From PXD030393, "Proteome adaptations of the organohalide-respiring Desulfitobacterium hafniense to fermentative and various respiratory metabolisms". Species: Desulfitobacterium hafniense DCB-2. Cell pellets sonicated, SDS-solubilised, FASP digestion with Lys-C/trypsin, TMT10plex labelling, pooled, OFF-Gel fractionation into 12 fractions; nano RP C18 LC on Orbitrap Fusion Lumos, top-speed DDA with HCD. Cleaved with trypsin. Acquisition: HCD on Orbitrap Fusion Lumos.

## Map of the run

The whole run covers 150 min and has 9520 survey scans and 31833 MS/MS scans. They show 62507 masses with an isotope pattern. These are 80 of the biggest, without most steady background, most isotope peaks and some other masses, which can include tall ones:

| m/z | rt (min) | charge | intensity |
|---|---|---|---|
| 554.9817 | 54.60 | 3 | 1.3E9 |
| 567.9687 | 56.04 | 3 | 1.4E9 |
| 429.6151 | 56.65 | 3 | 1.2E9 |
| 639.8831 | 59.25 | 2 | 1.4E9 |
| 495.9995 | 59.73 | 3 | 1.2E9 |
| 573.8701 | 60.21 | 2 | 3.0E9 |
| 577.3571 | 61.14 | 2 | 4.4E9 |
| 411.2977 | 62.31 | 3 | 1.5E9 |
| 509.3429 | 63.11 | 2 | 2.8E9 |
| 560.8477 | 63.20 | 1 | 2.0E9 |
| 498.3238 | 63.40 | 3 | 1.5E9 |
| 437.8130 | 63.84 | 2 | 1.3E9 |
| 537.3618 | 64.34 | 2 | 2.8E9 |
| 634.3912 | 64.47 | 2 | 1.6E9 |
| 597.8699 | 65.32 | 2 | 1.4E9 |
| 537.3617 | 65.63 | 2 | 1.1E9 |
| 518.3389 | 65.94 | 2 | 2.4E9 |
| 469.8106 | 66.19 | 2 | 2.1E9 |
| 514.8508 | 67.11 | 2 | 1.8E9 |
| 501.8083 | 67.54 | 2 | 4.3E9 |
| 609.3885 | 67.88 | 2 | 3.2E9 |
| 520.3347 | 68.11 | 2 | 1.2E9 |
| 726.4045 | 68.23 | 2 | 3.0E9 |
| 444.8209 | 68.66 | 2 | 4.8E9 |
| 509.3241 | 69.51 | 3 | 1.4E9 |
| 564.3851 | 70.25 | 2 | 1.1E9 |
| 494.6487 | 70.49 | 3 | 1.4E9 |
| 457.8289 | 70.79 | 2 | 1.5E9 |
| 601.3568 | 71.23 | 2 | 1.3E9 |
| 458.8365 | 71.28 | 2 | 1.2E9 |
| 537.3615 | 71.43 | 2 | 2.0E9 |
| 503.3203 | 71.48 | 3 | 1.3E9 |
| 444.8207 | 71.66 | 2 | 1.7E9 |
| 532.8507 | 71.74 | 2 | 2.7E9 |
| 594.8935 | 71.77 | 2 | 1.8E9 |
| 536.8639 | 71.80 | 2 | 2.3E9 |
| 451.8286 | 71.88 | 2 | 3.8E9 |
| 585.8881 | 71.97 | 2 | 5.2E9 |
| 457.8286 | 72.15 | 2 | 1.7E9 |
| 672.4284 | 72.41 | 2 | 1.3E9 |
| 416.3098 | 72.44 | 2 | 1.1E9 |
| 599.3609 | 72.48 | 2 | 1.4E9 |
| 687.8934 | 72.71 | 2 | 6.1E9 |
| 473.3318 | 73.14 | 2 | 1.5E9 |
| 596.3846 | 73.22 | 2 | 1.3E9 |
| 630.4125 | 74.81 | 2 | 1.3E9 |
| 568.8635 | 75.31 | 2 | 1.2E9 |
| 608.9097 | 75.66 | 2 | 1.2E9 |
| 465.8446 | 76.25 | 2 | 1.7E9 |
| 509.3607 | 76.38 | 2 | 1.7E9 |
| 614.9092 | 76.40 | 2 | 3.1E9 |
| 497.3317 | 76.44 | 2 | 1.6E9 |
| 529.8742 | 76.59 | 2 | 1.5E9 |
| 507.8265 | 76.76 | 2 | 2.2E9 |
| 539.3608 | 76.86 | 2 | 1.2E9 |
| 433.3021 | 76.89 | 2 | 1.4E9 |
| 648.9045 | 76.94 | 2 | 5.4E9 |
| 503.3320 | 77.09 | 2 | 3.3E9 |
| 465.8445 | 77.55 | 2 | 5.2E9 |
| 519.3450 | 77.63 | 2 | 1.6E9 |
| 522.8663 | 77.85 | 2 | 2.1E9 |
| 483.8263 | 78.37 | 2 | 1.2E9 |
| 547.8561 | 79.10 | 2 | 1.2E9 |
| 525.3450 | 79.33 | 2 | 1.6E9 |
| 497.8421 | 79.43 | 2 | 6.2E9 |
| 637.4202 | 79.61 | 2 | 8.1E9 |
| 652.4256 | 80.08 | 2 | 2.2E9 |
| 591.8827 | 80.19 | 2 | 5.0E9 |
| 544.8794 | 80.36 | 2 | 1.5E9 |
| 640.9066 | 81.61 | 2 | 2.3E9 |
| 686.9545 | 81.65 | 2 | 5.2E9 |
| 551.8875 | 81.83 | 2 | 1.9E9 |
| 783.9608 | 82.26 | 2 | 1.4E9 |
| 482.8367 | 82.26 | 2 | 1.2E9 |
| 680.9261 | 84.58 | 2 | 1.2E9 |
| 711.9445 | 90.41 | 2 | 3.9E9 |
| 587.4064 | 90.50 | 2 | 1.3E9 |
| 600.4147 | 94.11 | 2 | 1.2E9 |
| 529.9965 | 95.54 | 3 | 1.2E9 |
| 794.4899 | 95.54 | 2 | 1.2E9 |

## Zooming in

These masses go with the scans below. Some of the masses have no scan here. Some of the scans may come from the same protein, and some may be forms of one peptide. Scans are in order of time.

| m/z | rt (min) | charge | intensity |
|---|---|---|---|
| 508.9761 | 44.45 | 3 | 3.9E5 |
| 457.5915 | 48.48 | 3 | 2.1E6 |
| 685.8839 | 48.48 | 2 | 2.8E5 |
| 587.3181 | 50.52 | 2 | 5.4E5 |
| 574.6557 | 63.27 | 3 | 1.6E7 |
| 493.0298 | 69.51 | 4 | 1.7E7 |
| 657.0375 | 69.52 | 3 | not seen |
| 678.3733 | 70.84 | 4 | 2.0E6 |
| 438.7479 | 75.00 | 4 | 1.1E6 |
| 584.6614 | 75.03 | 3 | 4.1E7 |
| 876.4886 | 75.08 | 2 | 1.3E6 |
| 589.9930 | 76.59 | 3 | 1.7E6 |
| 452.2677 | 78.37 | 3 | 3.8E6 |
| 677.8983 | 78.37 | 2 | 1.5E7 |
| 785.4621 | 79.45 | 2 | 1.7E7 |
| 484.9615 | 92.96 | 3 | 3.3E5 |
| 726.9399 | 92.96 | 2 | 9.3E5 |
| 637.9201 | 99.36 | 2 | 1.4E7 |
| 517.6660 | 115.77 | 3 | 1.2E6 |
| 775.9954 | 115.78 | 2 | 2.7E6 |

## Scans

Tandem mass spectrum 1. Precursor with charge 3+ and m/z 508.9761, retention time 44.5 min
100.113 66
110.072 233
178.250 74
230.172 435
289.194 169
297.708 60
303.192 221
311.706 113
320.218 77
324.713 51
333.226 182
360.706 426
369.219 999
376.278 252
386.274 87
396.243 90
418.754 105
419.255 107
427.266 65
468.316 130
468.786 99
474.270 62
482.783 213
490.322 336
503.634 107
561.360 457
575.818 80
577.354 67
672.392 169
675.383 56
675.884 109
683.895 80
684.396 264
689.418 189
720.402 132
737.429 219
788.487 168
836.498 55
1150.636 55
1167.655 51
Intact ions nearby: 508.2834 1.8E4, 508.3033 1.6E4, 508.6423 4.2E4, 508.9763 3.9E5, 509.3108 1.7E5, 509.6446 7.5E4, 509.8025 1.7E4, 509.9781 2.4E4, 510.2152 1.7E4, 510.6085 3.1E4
Labelled peaks: 110.07 (Imm-H) | 230.17 (intact tag) | 303.19 (b3-NH3++) | 311.71 (b3++) | 360.71 (b4-NH3++) | 369.22 (b4++) | 376.28 (y1) | 386.27 (b1) | 418.75 (b5++) | 419.26 (b5++ iso1) | 468.32 (b2-NH3) | 474.27 (b6-NH3++) | 482.78 (b6++) | 490.32 (y2) | 561.36 (y3) | 672.39 (y4-NH3) | 689.42 (y4) | 720.40 (b4-NH3) | 737.43 (b4) | 788.49 (y5) | 836.50 (b5)
Putative IDs:
* [+229.1629]-RVHDVQANK[+229.1629] - confident
From: Dihydropteroate synthase (Dhaf_0151, B8FZD6)

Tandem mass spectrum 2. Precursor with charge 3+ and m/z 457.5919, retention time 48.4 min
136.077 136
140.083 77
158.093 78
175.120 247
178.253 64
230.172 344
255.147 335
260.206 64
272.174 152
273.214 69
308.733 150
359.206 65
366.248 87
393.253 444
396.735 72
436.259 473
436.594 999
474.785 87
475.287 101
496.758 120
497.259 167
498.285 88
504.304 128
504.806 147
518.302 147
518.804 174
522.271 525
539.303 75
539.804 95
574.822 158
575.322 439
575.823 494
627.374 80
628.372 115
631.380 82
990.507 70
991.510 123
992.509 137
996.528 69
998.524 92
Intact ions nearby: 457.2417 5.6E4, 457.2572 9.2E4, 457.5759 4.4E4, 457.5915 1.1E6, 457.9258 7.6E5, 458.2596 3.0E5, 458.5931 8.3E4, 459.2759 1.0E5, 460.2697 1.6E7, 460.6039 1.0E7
Labelled peaks: 136.08 (Imm-Y) | 158.09 (y1-NH3) | 175.12 (y1) | 230.17 (intact tag) | 255.15 (y2-NH3) | 272.17 (y2) | 359.21 (y3) | 522.27 (y4)
Putative IDs:
* [+229.1629]-M[+15.9949]K[+229.1629]DYSPR - confident
From: Dihydropteroate synthase (Dhaf_0151, B8FZD6)

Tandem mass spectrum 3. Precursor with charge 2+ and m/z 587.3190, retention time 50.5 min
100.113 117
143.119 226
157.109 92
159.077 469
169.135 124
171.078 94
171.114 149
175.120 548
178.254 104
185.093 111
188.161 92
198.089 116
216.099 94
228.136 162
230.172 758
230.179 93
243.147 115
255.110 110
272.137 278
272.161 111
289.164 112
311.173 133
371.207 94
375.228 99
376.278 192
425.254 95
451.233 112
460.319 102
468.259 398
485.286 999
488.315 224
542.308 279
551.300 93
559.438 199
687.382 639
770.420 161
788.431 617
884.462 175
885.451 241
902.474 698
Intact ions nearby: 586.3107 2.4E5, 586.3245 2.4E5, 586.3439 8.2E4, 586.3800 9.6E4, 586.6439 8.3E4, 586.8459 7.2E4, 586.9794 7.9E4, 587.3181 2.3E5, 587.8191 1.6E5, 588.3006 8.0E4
Labelled peaks: 143.12 (int. GL-CO) | 157.11 (y1-H2O) | 159.08 (b2) | 171.11 (int. GL) | 175.12 (y1) | 198.09 (int. NT-H2O) | 216.10 (int. NT) | 228.14 (int. LN) | 272.14 (y2-NH3) | 272.16 (b3) | 289.16 (y2) | 311.17 (int. PVN) | 371.21 (y3-NH3) | 468.26 (y4-NH3) | 485.29 (y4) | 687.38 (y6) | 770.42 (y7-H2O) | 788.43 (y7) | 884.46 (y8-H2O) | 885.45 (y8-NH3) | 902.47 (y8)
Putative IDs:
* TGLNTTTPVNR - confident
From: Methylenetetrahydrofolate reductase (Dhaf_0077, B8FY41)

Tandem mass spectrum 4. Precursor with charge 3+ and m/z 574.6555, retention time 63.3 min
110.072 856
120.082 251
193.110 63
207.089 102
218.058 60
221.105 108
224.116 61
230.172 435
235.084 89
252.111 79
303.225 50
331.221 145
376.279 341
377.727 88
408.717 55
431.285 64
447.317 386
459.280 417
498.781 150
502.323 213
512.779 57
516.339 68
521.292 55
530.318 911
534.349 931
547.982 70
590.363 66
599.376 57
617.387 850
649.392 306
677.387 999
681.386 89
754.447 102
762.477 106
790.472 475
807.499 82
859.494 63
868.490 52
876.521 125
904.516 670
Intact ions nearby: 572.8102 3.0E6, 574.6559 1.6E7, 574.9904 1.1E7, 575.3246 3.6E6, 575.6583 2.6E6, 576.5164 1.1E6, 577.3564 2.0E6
Labelled peaks: 110.07 (Imm-H) | 120.08 (Imm-F) | 224.12 (int. NH-CO) | 230.17 (intact tag) | 252.11 (int. NH) | 303.23 (a1) | 331.22 (b1) | 376.28 (y1) | 431.29 (a2) | 447.32 (y2) | 459.28 (b2) | 502.32 (a3) | 512.78 (b7-NH3++) | 516.34 (y3-H2O) | 521.29 (b7++) | 530.32 (b3) | 534.35 (y3) | 617.39 (y4-CH4SO) | 649.39 (a4) | 677.39 (b4) | 681.39 (y4) | 754.45 (y5-CH4SO) | 762.48 (a5) | 790.47 (b5) | 868.49 (y6-CH4SO) | 876.52 (a6) | 904.52 (b6)
Putative IDs:
* [+229.1629]-TQAFLNHM[+15.9949]SAK[+229.1629] - confident
From: ABC transporter related (Dhaf_4548, B8FWQ1)

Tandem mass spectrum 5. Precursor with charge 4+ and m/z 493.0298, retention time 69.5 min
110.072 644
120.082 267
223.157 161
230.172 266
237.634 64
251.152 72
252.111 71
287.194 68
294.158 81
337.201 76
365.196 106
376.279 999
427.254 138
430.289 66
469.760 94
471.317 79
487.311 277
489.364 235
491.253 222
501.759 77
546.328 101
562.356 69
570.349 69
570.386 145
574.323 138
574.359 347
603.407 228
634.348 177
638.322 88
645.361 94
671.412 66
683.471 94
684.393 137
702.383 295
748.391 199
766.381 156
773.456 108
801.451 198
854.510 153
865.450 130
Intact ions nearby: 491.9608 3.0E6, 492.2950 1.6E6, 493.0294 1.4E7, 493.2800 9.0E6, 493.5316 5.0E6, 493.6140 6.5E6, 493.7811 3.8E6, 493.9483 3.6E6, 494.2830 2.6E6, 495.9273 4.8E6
Labelled peaks: 110.07 (Imm-H) | 120.08 (Imm-F) | 223.16 (int. HI-CO) | 230.17 (intact tag) | 251.15 (int. HI) | 252.11 (int. HN) | 287.19 (b1) | 294.16 (int. GVH) | 365.20 (int. HNI) | 376.28 (y1) | 427.25 (b3-CH4SO) | 489.36 (y2) | 491.25 (b3) | 501.76 (b8++) | 574.32 (b4-CH4SO) | 603.41 (y3) | 638.32 (b4) | 645.36 (b5-CH4SO) | 702.38 (b6-CH4SO) | 766.38 (b6) | 801.45 (b7-CH4SO) | 854.51 (y6) | 865.45 (b7)
Putative IDs:
* [+229.1629]-GM[+15.9949]GFAGVHIGGHNIK[+229.1629] - confident
From: Methylenetetrahydrofolate reductase (Dhaf_0077, B8FY41)

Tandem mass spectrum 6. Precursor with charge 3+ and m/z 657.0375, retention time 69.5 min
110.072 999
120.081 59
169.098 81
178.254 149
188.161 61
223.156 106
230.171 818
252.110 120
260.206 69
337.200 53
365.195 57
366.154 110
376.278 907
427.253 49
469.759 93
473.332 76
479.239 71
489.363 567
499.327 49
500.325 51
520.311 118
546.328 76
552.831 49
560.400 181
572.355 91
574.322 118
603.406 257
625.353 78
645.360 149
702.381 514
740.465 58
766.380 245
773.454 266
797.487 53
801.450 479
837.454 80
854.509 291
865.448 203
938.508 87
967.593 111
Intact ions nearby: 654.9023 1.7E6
Same neutral mass as scan 5, in a different charge state and at about the same time. Recurring here: scan 5's b6, b7, y1, y2, y3 and y6.
Labelled peaks: 110.07 (Imm-H) | 120.08 (Imm-F) | 230.17 (intact tag) | 252.11 (int. HN) | 365.20 (int. HNI) | 366.15 (int. GGHN) | 376.28 (y1) | 427.25 (b3-CH4SO) | 489.36 (y2) | 552.83 (y8++) | 574.32 (b4-CH4SO) | 603.41 (y3) | 645.36 (b5-CH4SO) | 702.38 (b6-CH4SO) | 740.47 (y4) | 766.38 (b6) | 797.49 (y5) | 801.45 (b7-CH4SO) | 837.45 (a7) | 854.51 (y6) | 865.45 (b7) | 938.51 (b8-CH4SO) | 967.59 (y7)
Putative IDs:
* [+229.1629]-GM[+15.9949]GFAGVHIGGHNIK[+229.1629] - confident
From: Methylenetetrahydrofolate reductase (Dhaf_0077, B8FY41)

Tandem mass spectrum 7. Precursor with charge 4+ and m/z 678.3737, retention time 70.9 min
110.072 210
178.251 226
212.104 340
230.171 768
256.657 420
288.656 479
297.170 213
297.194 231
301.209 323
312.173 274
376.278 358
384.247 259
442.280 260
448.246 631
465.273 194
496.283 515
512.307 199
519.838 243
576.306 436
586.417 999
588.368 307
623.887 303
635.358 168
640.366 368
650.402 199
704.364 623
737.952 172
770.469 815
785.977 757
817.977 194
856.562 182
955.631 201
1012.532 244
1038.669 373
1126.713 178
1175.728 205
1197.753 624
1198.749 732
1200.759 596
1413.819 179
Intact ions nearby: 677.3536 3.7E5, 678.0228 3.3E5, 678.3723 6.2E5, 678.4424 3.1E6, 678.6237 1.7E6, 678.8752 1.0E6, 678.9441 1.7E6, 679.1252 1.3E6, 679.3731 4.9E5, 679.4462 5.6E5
Labelled peaks: 110.07 (Imm-H) | 212.10 (int. PGG) | 230.17 (intact tag) | 301.21 (b1) | 384.25 (b2-CH4SO) | 442.28 (y4) | 448.25 (b2) | 512.31 (b3-CH4SO) | 576.31 (b3) | 640.37 (b4-CH4SO) | 704.36 (b4) | 785.98 (y14-CH4SO++) | 817.98 (y14++) | 856.56 (y6) | 955.63 (y7) | 1012.53 (b8-CH4SO) | 1038.67 (y8-CH4SO) | 1175.73 (y9-CH4SO)
Putative IDs:
* [+229.1629]-AM[+15.9949]QQIGSDPGGIAHM[+15.9949]VGK[+229.1629]PIGR - probable
From: Dihydropteroate synthase (Dhaf_0151, B8FZD6)

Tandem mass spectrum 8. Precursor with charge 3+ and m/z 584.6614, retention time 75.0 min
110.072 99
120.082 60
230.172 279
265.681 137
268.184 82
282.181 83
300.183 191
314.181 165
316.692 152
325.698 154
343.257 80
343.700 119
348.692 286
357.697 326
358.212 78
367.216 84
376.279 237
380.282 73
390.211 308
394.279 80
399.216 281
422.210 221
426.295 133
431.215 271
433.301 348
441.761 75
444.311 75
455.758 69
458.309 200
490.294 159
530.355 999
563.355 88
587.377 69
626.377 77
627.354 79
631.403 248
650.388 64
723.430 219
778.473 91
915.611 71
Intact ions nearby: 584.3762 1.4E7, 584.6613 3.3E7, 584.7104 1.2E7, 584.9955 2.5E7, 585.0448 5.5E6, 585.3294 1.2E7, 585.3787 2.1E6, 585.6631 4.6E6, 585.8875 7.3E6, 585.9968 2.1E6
Labelled peaks: 110.07 (Imm-H) | 120.08 (Imm-F) | 230.17 (intact tag) | 265.68 (y3++) | 314.18 (b3++) | 343.26 (b1) | 348.69 (b4-H2O++) | 357.70 (b4++) | 376.28 (y1) | 422.21 (b5-H2O++) | 426.30 (b2-CH4SO) | 431.22 (b5++) | 433.30 (y2) | 490.29 (b2) | 530.36 (y3) | 563.36 (b3-CH4SO) | 627.35 (b3) | 631.40 (y4) | 650.39 (b4-CH4SO) | 778.47 (y5)
Putative IDs:
* [+229.1629]-LM[+15.9949]HSM[+15.9949]LFTPGK[+229.1629] - confident
From: Methylenetetrahydrofolate reductase (Dhaf_0077, B8FY41)

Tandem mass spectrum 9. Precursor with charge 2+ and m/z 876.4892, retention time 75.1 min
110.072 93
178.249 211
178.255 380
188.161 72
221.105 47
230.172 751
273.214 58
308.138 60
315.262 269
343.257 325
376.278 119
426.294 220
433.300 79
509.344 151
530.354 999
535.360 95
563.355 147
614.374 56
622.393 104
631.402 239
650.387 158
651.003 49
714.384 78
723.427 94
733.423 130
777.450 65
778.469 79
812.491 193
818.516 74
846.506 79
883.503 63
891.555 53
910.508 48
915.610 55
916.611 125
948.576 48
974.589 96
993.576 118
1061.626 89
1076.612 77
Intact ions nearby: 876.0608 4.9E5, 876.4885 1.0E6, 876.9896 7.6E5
The same neutral mass as scan 8, in a different charge state and at about the same time. Recurring here: that scan's b1, y1, y2, y3, y4 and y5.
Labelled peaks: 110.07 (Imm-H) | 230.17 (intact tag) | 315.26 (a1) | 343.26 (b1) | 376.28 (y1) | 426.29 (b2-CH4SO) | 433.30 (y2) | 530.35 (y3) | 563.36 (b3-CH4SO) | 614.37 (y4-NH3) | 631.40 (y4) | 650.39 (b4-CH4SO) | 714.38 (b4) | 778.47 (y5) | 891.56 (y6) | 910.51 (b6-CH4SO) | 974.59 (y7-CH4SO) | 1061.63 (y8-CH4SO)
Putative IDs:
* [+229.1629]-LM[+15.9949]HSM[+15.9949]LFTPGK[+229.1629] - confident
From: Methylenetetrahydrofolate reductase (Dhaf_0077, B8FY41)

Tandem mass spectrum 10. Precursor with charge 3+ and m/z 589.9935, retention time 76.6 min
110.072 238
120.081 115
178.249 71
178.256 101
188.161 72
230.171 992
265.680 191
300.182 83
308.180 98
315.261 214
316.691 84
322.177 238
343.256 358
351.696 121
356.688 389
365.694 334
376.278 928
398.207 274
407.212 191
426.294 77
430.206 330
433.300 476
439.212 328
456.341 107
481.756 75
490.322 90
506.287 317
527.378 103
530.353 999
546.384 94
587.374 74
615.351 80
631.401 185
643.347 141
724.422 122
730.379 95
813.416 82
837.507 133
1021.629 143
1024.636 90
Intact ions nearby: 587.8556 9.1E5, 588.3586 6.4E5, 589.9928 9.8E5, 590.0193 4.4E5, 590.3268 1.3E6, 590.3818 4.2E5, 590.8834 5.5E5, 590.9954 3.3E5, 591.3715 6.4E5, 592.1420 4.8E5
Compared with scan 9, the neutral mass is about 15.99 Da heavier. Recurring here: that scan's b1, y1, y2, y3 and y4. Moved by the same mass: that scan's b4 to 730.38.
Labelled peaks: 110.07 (Imm-H) | 120.08 (Imm-F) | 230.17 (intact tag) | 265.68 (y3++) | 315.26 (a1) | 322.18 (b3++) | 343.26 (b1) | 356.69 (b4-H2O++) | 365.69 (b4++) | 376.28 (y1) | 430.21 (b5-H2O++) | 433.30 (y2) | 439.21 (b5++) | 506.29 (b2) | 530.35 (y3) | 615.35 (a3) | 631.40 (y4) | 643.35 (b3) | 730.38 (b4) | 813.42 (b5-CH4SO)
Putative IDs:
* [+229.1629]-LM[+31.9898]HSM[+15.9949]LFTPGK[+229.1629] - probable
From: Methylenetetrahydrofolate reductase (Dhaf_0077, B8FY41)

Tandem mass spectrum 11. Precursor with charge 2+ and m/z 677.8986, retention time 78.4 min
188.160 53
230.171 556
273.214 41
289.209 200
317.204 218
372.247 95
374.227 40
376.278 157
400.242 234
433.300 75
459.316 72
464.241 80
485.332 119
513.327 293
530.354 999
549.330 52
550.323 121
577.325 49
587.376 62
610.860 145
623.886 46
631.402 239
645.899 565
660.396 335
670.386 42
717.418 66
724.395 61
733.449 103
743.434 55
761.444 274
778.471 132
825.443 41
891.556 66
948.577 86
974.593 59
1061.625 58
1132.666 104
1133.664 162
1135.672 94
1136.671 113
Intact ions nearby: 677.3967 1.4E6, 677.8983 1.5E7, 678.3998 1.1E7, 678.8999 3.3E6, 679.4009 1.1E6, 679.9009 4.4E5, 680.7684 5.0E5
Compared with scan 8, the neutral mass is about 397.18 Da lighter. Shared peaks include that scan's y1, y2, y3, y4 and y5.
Labelled peaks: 230.17 (intact tag) | 289.21 (a1) | 317.20 (b1) | 376.28 (y1) | 400.24 (b2-CH4SO) | 433.30 (y2) | 464.24 (b2) | 513.33 (y3-NH3) | 530.35 (y3) | 549.33 (a3) | 577.33 (b3) | 631.40 (y4) | 645.90 (precursor-CH4SO++) | 660.40 (b4-CH4SO) | 724.40 (b4) | 761.44 (y5-NH3) | 778.47 (y5) | 825.44 (b5) | 891.56 (y6) | 974.59 (y7-CH4SO)
Putative IDs:
* [+229.1629]-SM[+15.9949]LFTPGK[+229.1629] - confident
From: Methylenetetrahydrofolate reductase (Dhaf_0077, B8FY41)

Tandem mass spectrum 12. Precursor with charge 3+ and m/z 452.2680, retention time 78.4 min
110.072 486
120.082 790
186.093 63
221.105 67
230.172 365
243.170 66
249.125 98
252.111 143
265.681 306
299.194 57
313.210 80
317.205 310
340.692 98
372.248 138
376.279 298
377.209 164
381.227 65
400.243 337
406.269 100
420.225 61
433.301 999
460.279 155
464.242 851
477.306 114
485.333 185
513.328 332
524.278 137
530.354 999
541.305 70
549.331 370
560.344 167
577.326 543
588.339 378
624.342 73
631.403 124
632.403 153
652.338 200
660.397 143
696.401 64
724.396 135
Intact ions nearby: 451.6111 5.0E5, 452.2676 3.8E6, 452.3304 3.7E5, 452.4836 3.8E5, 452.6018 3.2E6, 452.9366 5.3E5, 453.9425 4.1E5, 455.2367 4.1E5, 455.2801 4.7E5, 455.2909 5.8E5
The same neutral mass as scan 11, at another charge and at about the same time. Recurring here: scan 11's b1, b2, b3, b4, y1, y2, y3 and y4.
Labelled peaks: 120.08 (Imm-F) | 230.17 (intact tag) | 249.13 (int. FT) | 265.68 (y3++) | 317.21 (b1) | 376.28 (y1) | 381.23 (y5-NH3++) | 400.24 (b2-CH4SO) | 433.30 (y2) | 464.24 (b2) | 513.33 (y3-NH3) | 530.35 (y3) | 549.33 (a3) | 577.33 (b3) | 631.40 (y4) | 660.40 (b4-CH4SO) | 696.40 (a4) | 724.40 (b4)
Putative IDs:
* [+229.1629]-SM[+15.9949]LFTPGK[+229.1629] - confident
From: Methylenetetrahydrofolate reductase (Dhaf_0077, B8FY41)

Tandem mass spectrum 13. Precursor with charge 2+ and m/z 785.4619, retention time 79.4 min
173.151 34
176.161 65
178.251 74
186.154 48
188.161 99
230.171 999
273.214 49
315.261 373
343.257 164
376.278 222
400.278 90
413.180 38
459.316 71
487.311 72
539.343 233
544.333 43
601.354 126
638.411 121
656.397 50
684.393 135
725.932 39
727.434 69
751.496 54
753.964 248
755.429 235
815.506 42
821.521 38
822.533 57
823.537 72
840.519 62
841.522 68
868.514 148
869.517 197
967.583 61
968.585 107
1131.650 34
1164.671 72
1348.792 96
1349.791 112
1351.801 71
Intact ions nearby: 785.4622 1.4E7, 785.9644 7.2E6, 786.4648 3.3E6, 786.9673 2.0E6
Labelled peaks: 230.17 (intact tag) | 315.26 (a1) | 343.26 (b1) | 376.28 (y1) | 400.28 (b2) | 459.32 (a3) | 487.31 (b3) | 539.34 (y2) | 544.33 (b4) | 601.35 (b5) | 638.41 (y3) | 684.39 (b6-CH4SO) | 751.50 (y4) | 755.43 (b7-CH4SO) | 822.53 (y5) | 868.51 (b8-CH4SO) | 967.58 (b9-CH4SO)
Putative IDs:
* [+229.1629]-IGSGGM[+15.9949]AIVYK[+229.1629] - confident
From: non-specific serine/threonine protein kinase (Dhaf_3844, B8FS72)

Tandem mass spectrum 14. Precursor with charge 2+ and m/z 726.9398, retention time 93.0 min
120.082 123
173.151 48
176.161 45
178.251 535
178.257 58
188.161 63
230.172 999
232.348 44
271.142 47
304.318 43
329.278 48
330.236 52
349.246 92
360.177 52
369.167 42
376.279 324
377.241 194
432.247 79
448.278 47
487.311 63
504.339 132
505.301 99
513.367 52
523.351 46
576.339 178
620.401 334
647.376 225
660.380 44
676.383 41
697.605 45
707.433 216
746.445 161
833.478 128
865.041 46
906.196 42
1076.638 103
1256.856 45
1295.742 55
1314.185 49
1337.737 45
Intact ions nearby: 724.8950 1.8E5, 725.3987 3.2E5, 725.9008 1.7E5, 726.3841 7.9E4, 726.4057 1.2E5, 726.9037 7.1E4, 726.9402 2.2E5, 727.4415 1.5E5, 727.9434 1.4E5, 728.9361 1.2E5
Labelled peaks: 120.08 (Imm-F) | 230.17 (intact tag) | 271.14 (int. AGAA) | 349.25 (a1) | 376.28 (y1) | 377.24 (b1) | 448.28 (b2) | 505.30 (b3) | 523.35 (y2) | 576.34 (b4) | 620.40 (y3) | 647.38 (b5) | 707.43 (y4) | 746.45 (b6) | 833.48 (b7) | 1076.64 (y9)
Putative IDs:
* [+229.1629]-FAGAAVSPFK[+229.1629] - confident
From: Methylenetetrahydrofolate reductase (Dhaf_0077, B8FY41)

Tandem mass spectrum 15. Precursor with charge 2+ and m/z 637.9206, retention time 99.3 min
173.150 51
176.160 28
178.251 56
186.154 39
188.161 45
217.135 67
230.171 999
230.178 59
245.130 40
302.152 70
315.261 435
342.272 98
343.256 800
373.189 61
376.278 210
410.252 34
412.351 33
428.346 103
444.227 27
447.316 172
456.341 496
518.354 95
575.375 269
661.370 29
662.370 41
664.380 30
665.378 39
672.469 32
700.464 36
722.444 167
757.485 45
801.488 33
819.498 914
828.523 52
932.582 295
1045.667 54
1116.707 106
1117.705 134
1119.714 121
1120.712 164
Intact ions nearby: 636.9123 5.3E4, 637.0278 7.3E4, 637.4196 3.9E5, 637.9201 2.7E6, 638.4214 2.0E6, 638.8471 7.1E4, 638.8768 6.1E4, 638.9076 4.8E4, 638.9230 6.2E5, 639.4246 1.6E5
Labelled peaks: 217.14 (int. PF-CO) | 230.17 (intact tag) | 245.13 (int. PF) | 302.15 (int. PFG) | 315.26 (a1) | 343.26 (b1) | 373.19 (int. PFGA) | 376.28 (y1) | 410.25 (y6++) | 428.35 (a2) | 444.23 (int. PFGAA) | 447.32 (y2) | 456.34 (b2) | 518.35 (y3) | 575.38 (y4) | 672.47 (a4) | 700.46 (b4) | 722.44 (y5) | 757.49 (b5) | 819.50 (y6) | 828.52 (b6) | 932.58 (y7)
Putative IDs:
* [+229.1629]-ILPFGAAK[+229.1629] - confident
From: Methylenetetrahydrofolate reductase (Dhaf_0077, B8FY41)

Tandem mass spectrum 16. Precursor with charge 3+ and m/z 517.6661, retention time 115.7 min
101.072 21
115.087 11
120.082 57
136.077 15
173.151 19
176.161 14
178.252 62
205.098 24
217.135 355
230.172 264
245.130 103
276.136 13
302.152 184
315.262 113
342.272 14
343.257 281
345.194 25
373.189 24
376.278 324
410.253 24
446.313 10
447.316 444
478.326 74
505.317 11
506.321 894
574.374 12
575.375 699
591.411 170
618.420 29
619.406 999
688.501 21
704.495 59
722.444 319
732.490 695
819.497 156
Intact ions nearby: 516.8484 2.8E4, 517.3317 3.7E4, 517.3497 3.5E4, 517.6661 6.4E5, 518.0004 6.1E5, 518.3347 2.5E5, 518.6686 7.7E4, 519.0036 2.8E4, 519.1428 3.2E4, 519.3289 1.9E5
Relative to scan 15, the neutral mass is about 276.15 Da heavier. The peaks in common include scan 15's b1, y1, y2, y4, y5, y6 and y6++. Moved by the same mass: scan 15's b2 to 732.49 (b4 here).
Labelled peaks: 120.08 (Imm-F) | 136.08 (Imm-Y) | 205.10 (int. FG) | 217.14 (int. PF-CO) | 230.17 (intact tag) | 245.13 (int. PF) | 276.14 (int. FGA) | 302.15 (int. PFG) | 315.26 (a1) | 343.26 (b1) | 373.19 (int. PFGA) | 376.28 (y1) | 410.25 (y6++) | 447.32 (y2) | 478.33 (a2) | 506.32 (b2) | 575.38 (y4) | 591.41 (a3) | 619.41 (b3) | 704.50 (a4) | 722.44 (y5) | 732.49 (b4) | 819.50 (y6)
Putative IDs:
* [+229.1629]-IYILPFGAAK[+229.1629] - confident
From: Methylenetetrahydrofolate reductase (Dhaf_0077, B8FY41)

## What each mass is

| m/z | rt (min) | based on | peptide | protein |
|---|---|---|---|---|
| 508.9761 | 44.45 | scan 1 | [+229.1629]-RVHDVQANK[+229.1629] | Dihydropteroate synthase (B8FZD6) |
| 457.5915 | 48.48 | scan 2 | [+229.1629]-M[+15.9949]K[+229.1629]DYSPR | Dihydropteroate synthase (B8FZD6) |
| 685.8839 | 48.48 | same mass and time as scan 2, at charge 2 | [+229.1629]-M[+15.9949]K[+229.1629]DYSPR | Dihydropteroate synthase (B8FZD6) |
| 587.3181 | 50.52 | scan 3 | TGLNTTTPVNR | Methylenetetrahydrofolate reductase (B8FY41) |
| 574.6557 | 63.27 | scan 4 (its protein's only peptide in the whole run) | [+229.1629]-TQAFLNHM[+15.9949]SAK[+229.1629] | ABC transporter related (B8FWQ1) (rests on one peptide) |
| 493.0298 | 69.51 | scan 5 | [+229.1629]-GM[+15.9949]GFAGVHIGGHNIK[+229.1629] | Methylenetetrahydrofolate reductase (B8FY41) |
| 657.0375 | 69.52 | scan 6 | [+229.1629]-GM[+15.9949]GFAGVHIGGHNIK[+229.1629] | Methylenetetrahydrofolate reductase (B8FY41) |
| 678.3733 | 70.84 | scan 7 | [+229.1629]-AM[+15.9949]QQIGSDPGGIAHM[+15.9949]VGK[+229.1629]PIGR | Dihydropteroate synthase (B8FZD6) |
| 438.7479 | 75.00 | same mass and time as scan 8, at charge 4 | [+229.1629]-LM[+15.9949]HSM[+15.9949]LFTPGK[+229.1629] | Methylenetetrahydrofolate reductase (B8FY41) |
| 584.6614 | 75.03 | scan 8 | [+229.1629]-LM[+15.9949]HSM[+15.9949]LFTPGK[+229.1629] | Methylenetetrahydrofolate reductase (B8FY41) |
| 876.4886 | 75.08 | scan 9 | [+229.1629]-LM[+15.9949]HSM[+15.9949]LFTPGK[+229.1629] | Methylenetetrahydrofolate reductase (B8FY41) |
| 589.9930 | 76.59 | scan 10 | [+229.1629]-LM[+31.9898]HSM[+15.9949]LFTPGK[+229.1629] | Methylenetetrahydrofolate reductase (B8FY41) |
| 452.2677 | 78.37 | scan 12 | [+229.1629]-SM[+15.9949]LFTPGK[+229.1629] | Methylenetetrahydrofolate reductase (B8FY41) |
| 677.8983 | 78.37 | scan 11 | [+229.1629]-SM[+15.9949]LFTPGK[+229.1629] | Methylenetetrahydrofolate reductase (B8FY41) |
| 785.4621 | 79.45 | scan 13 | [+229.1629]-IGSGGM[+15.9949]AIVYK[+229.1629] | non-specific serine/threonine protein kinase (B8FS72) |
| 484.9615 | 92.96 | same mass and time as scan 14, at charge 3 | [+229.1629]-FAGAAVSPFK[+229.1629] | Methylenetetrahydrofolate reductase (B8FY41) |
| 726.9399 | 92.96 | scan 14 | [+229.1629]-FAGAAVSPFK[+229.1629] | Methylenetetrahydrofolate reductase (B8FY41) |
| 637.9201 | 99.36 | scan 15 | [+229.1629]-ILPFGAAK[+229.1629] | Methylenetetrahydrofolate reductase (B8FY41) |
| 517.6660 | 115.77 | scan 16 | [+229.1629]-IYILPFGAAK[+229.1629] | Methylenetetrahydrofolate reductase (B8FY41) |
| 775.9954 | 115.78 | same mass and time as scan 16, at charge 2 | [+229.1629]-IYILPFGAAK[+229.1629] | Methylenetetrahydrofolate reductase (B8FY41) |

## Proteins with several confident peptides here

- Scans 1, 2 and 7: 3 peptides of Dihydropteroate synthase (Dhaf_0151, B8FZD6). These scans cover residues 1-7, 20-41 and 378-386 of its 407 residues.
- Scans 3, 5, 6, 8, 9, 10, 11, 12, 14, 15 and 16: 7 peptides of Methylenetetrahydrofolate reductase (Dhaf_0077, B8FY41). These scans cover residues 163-172, 227-236, 283-297, 339-349 and 367-377 of its 523 residues.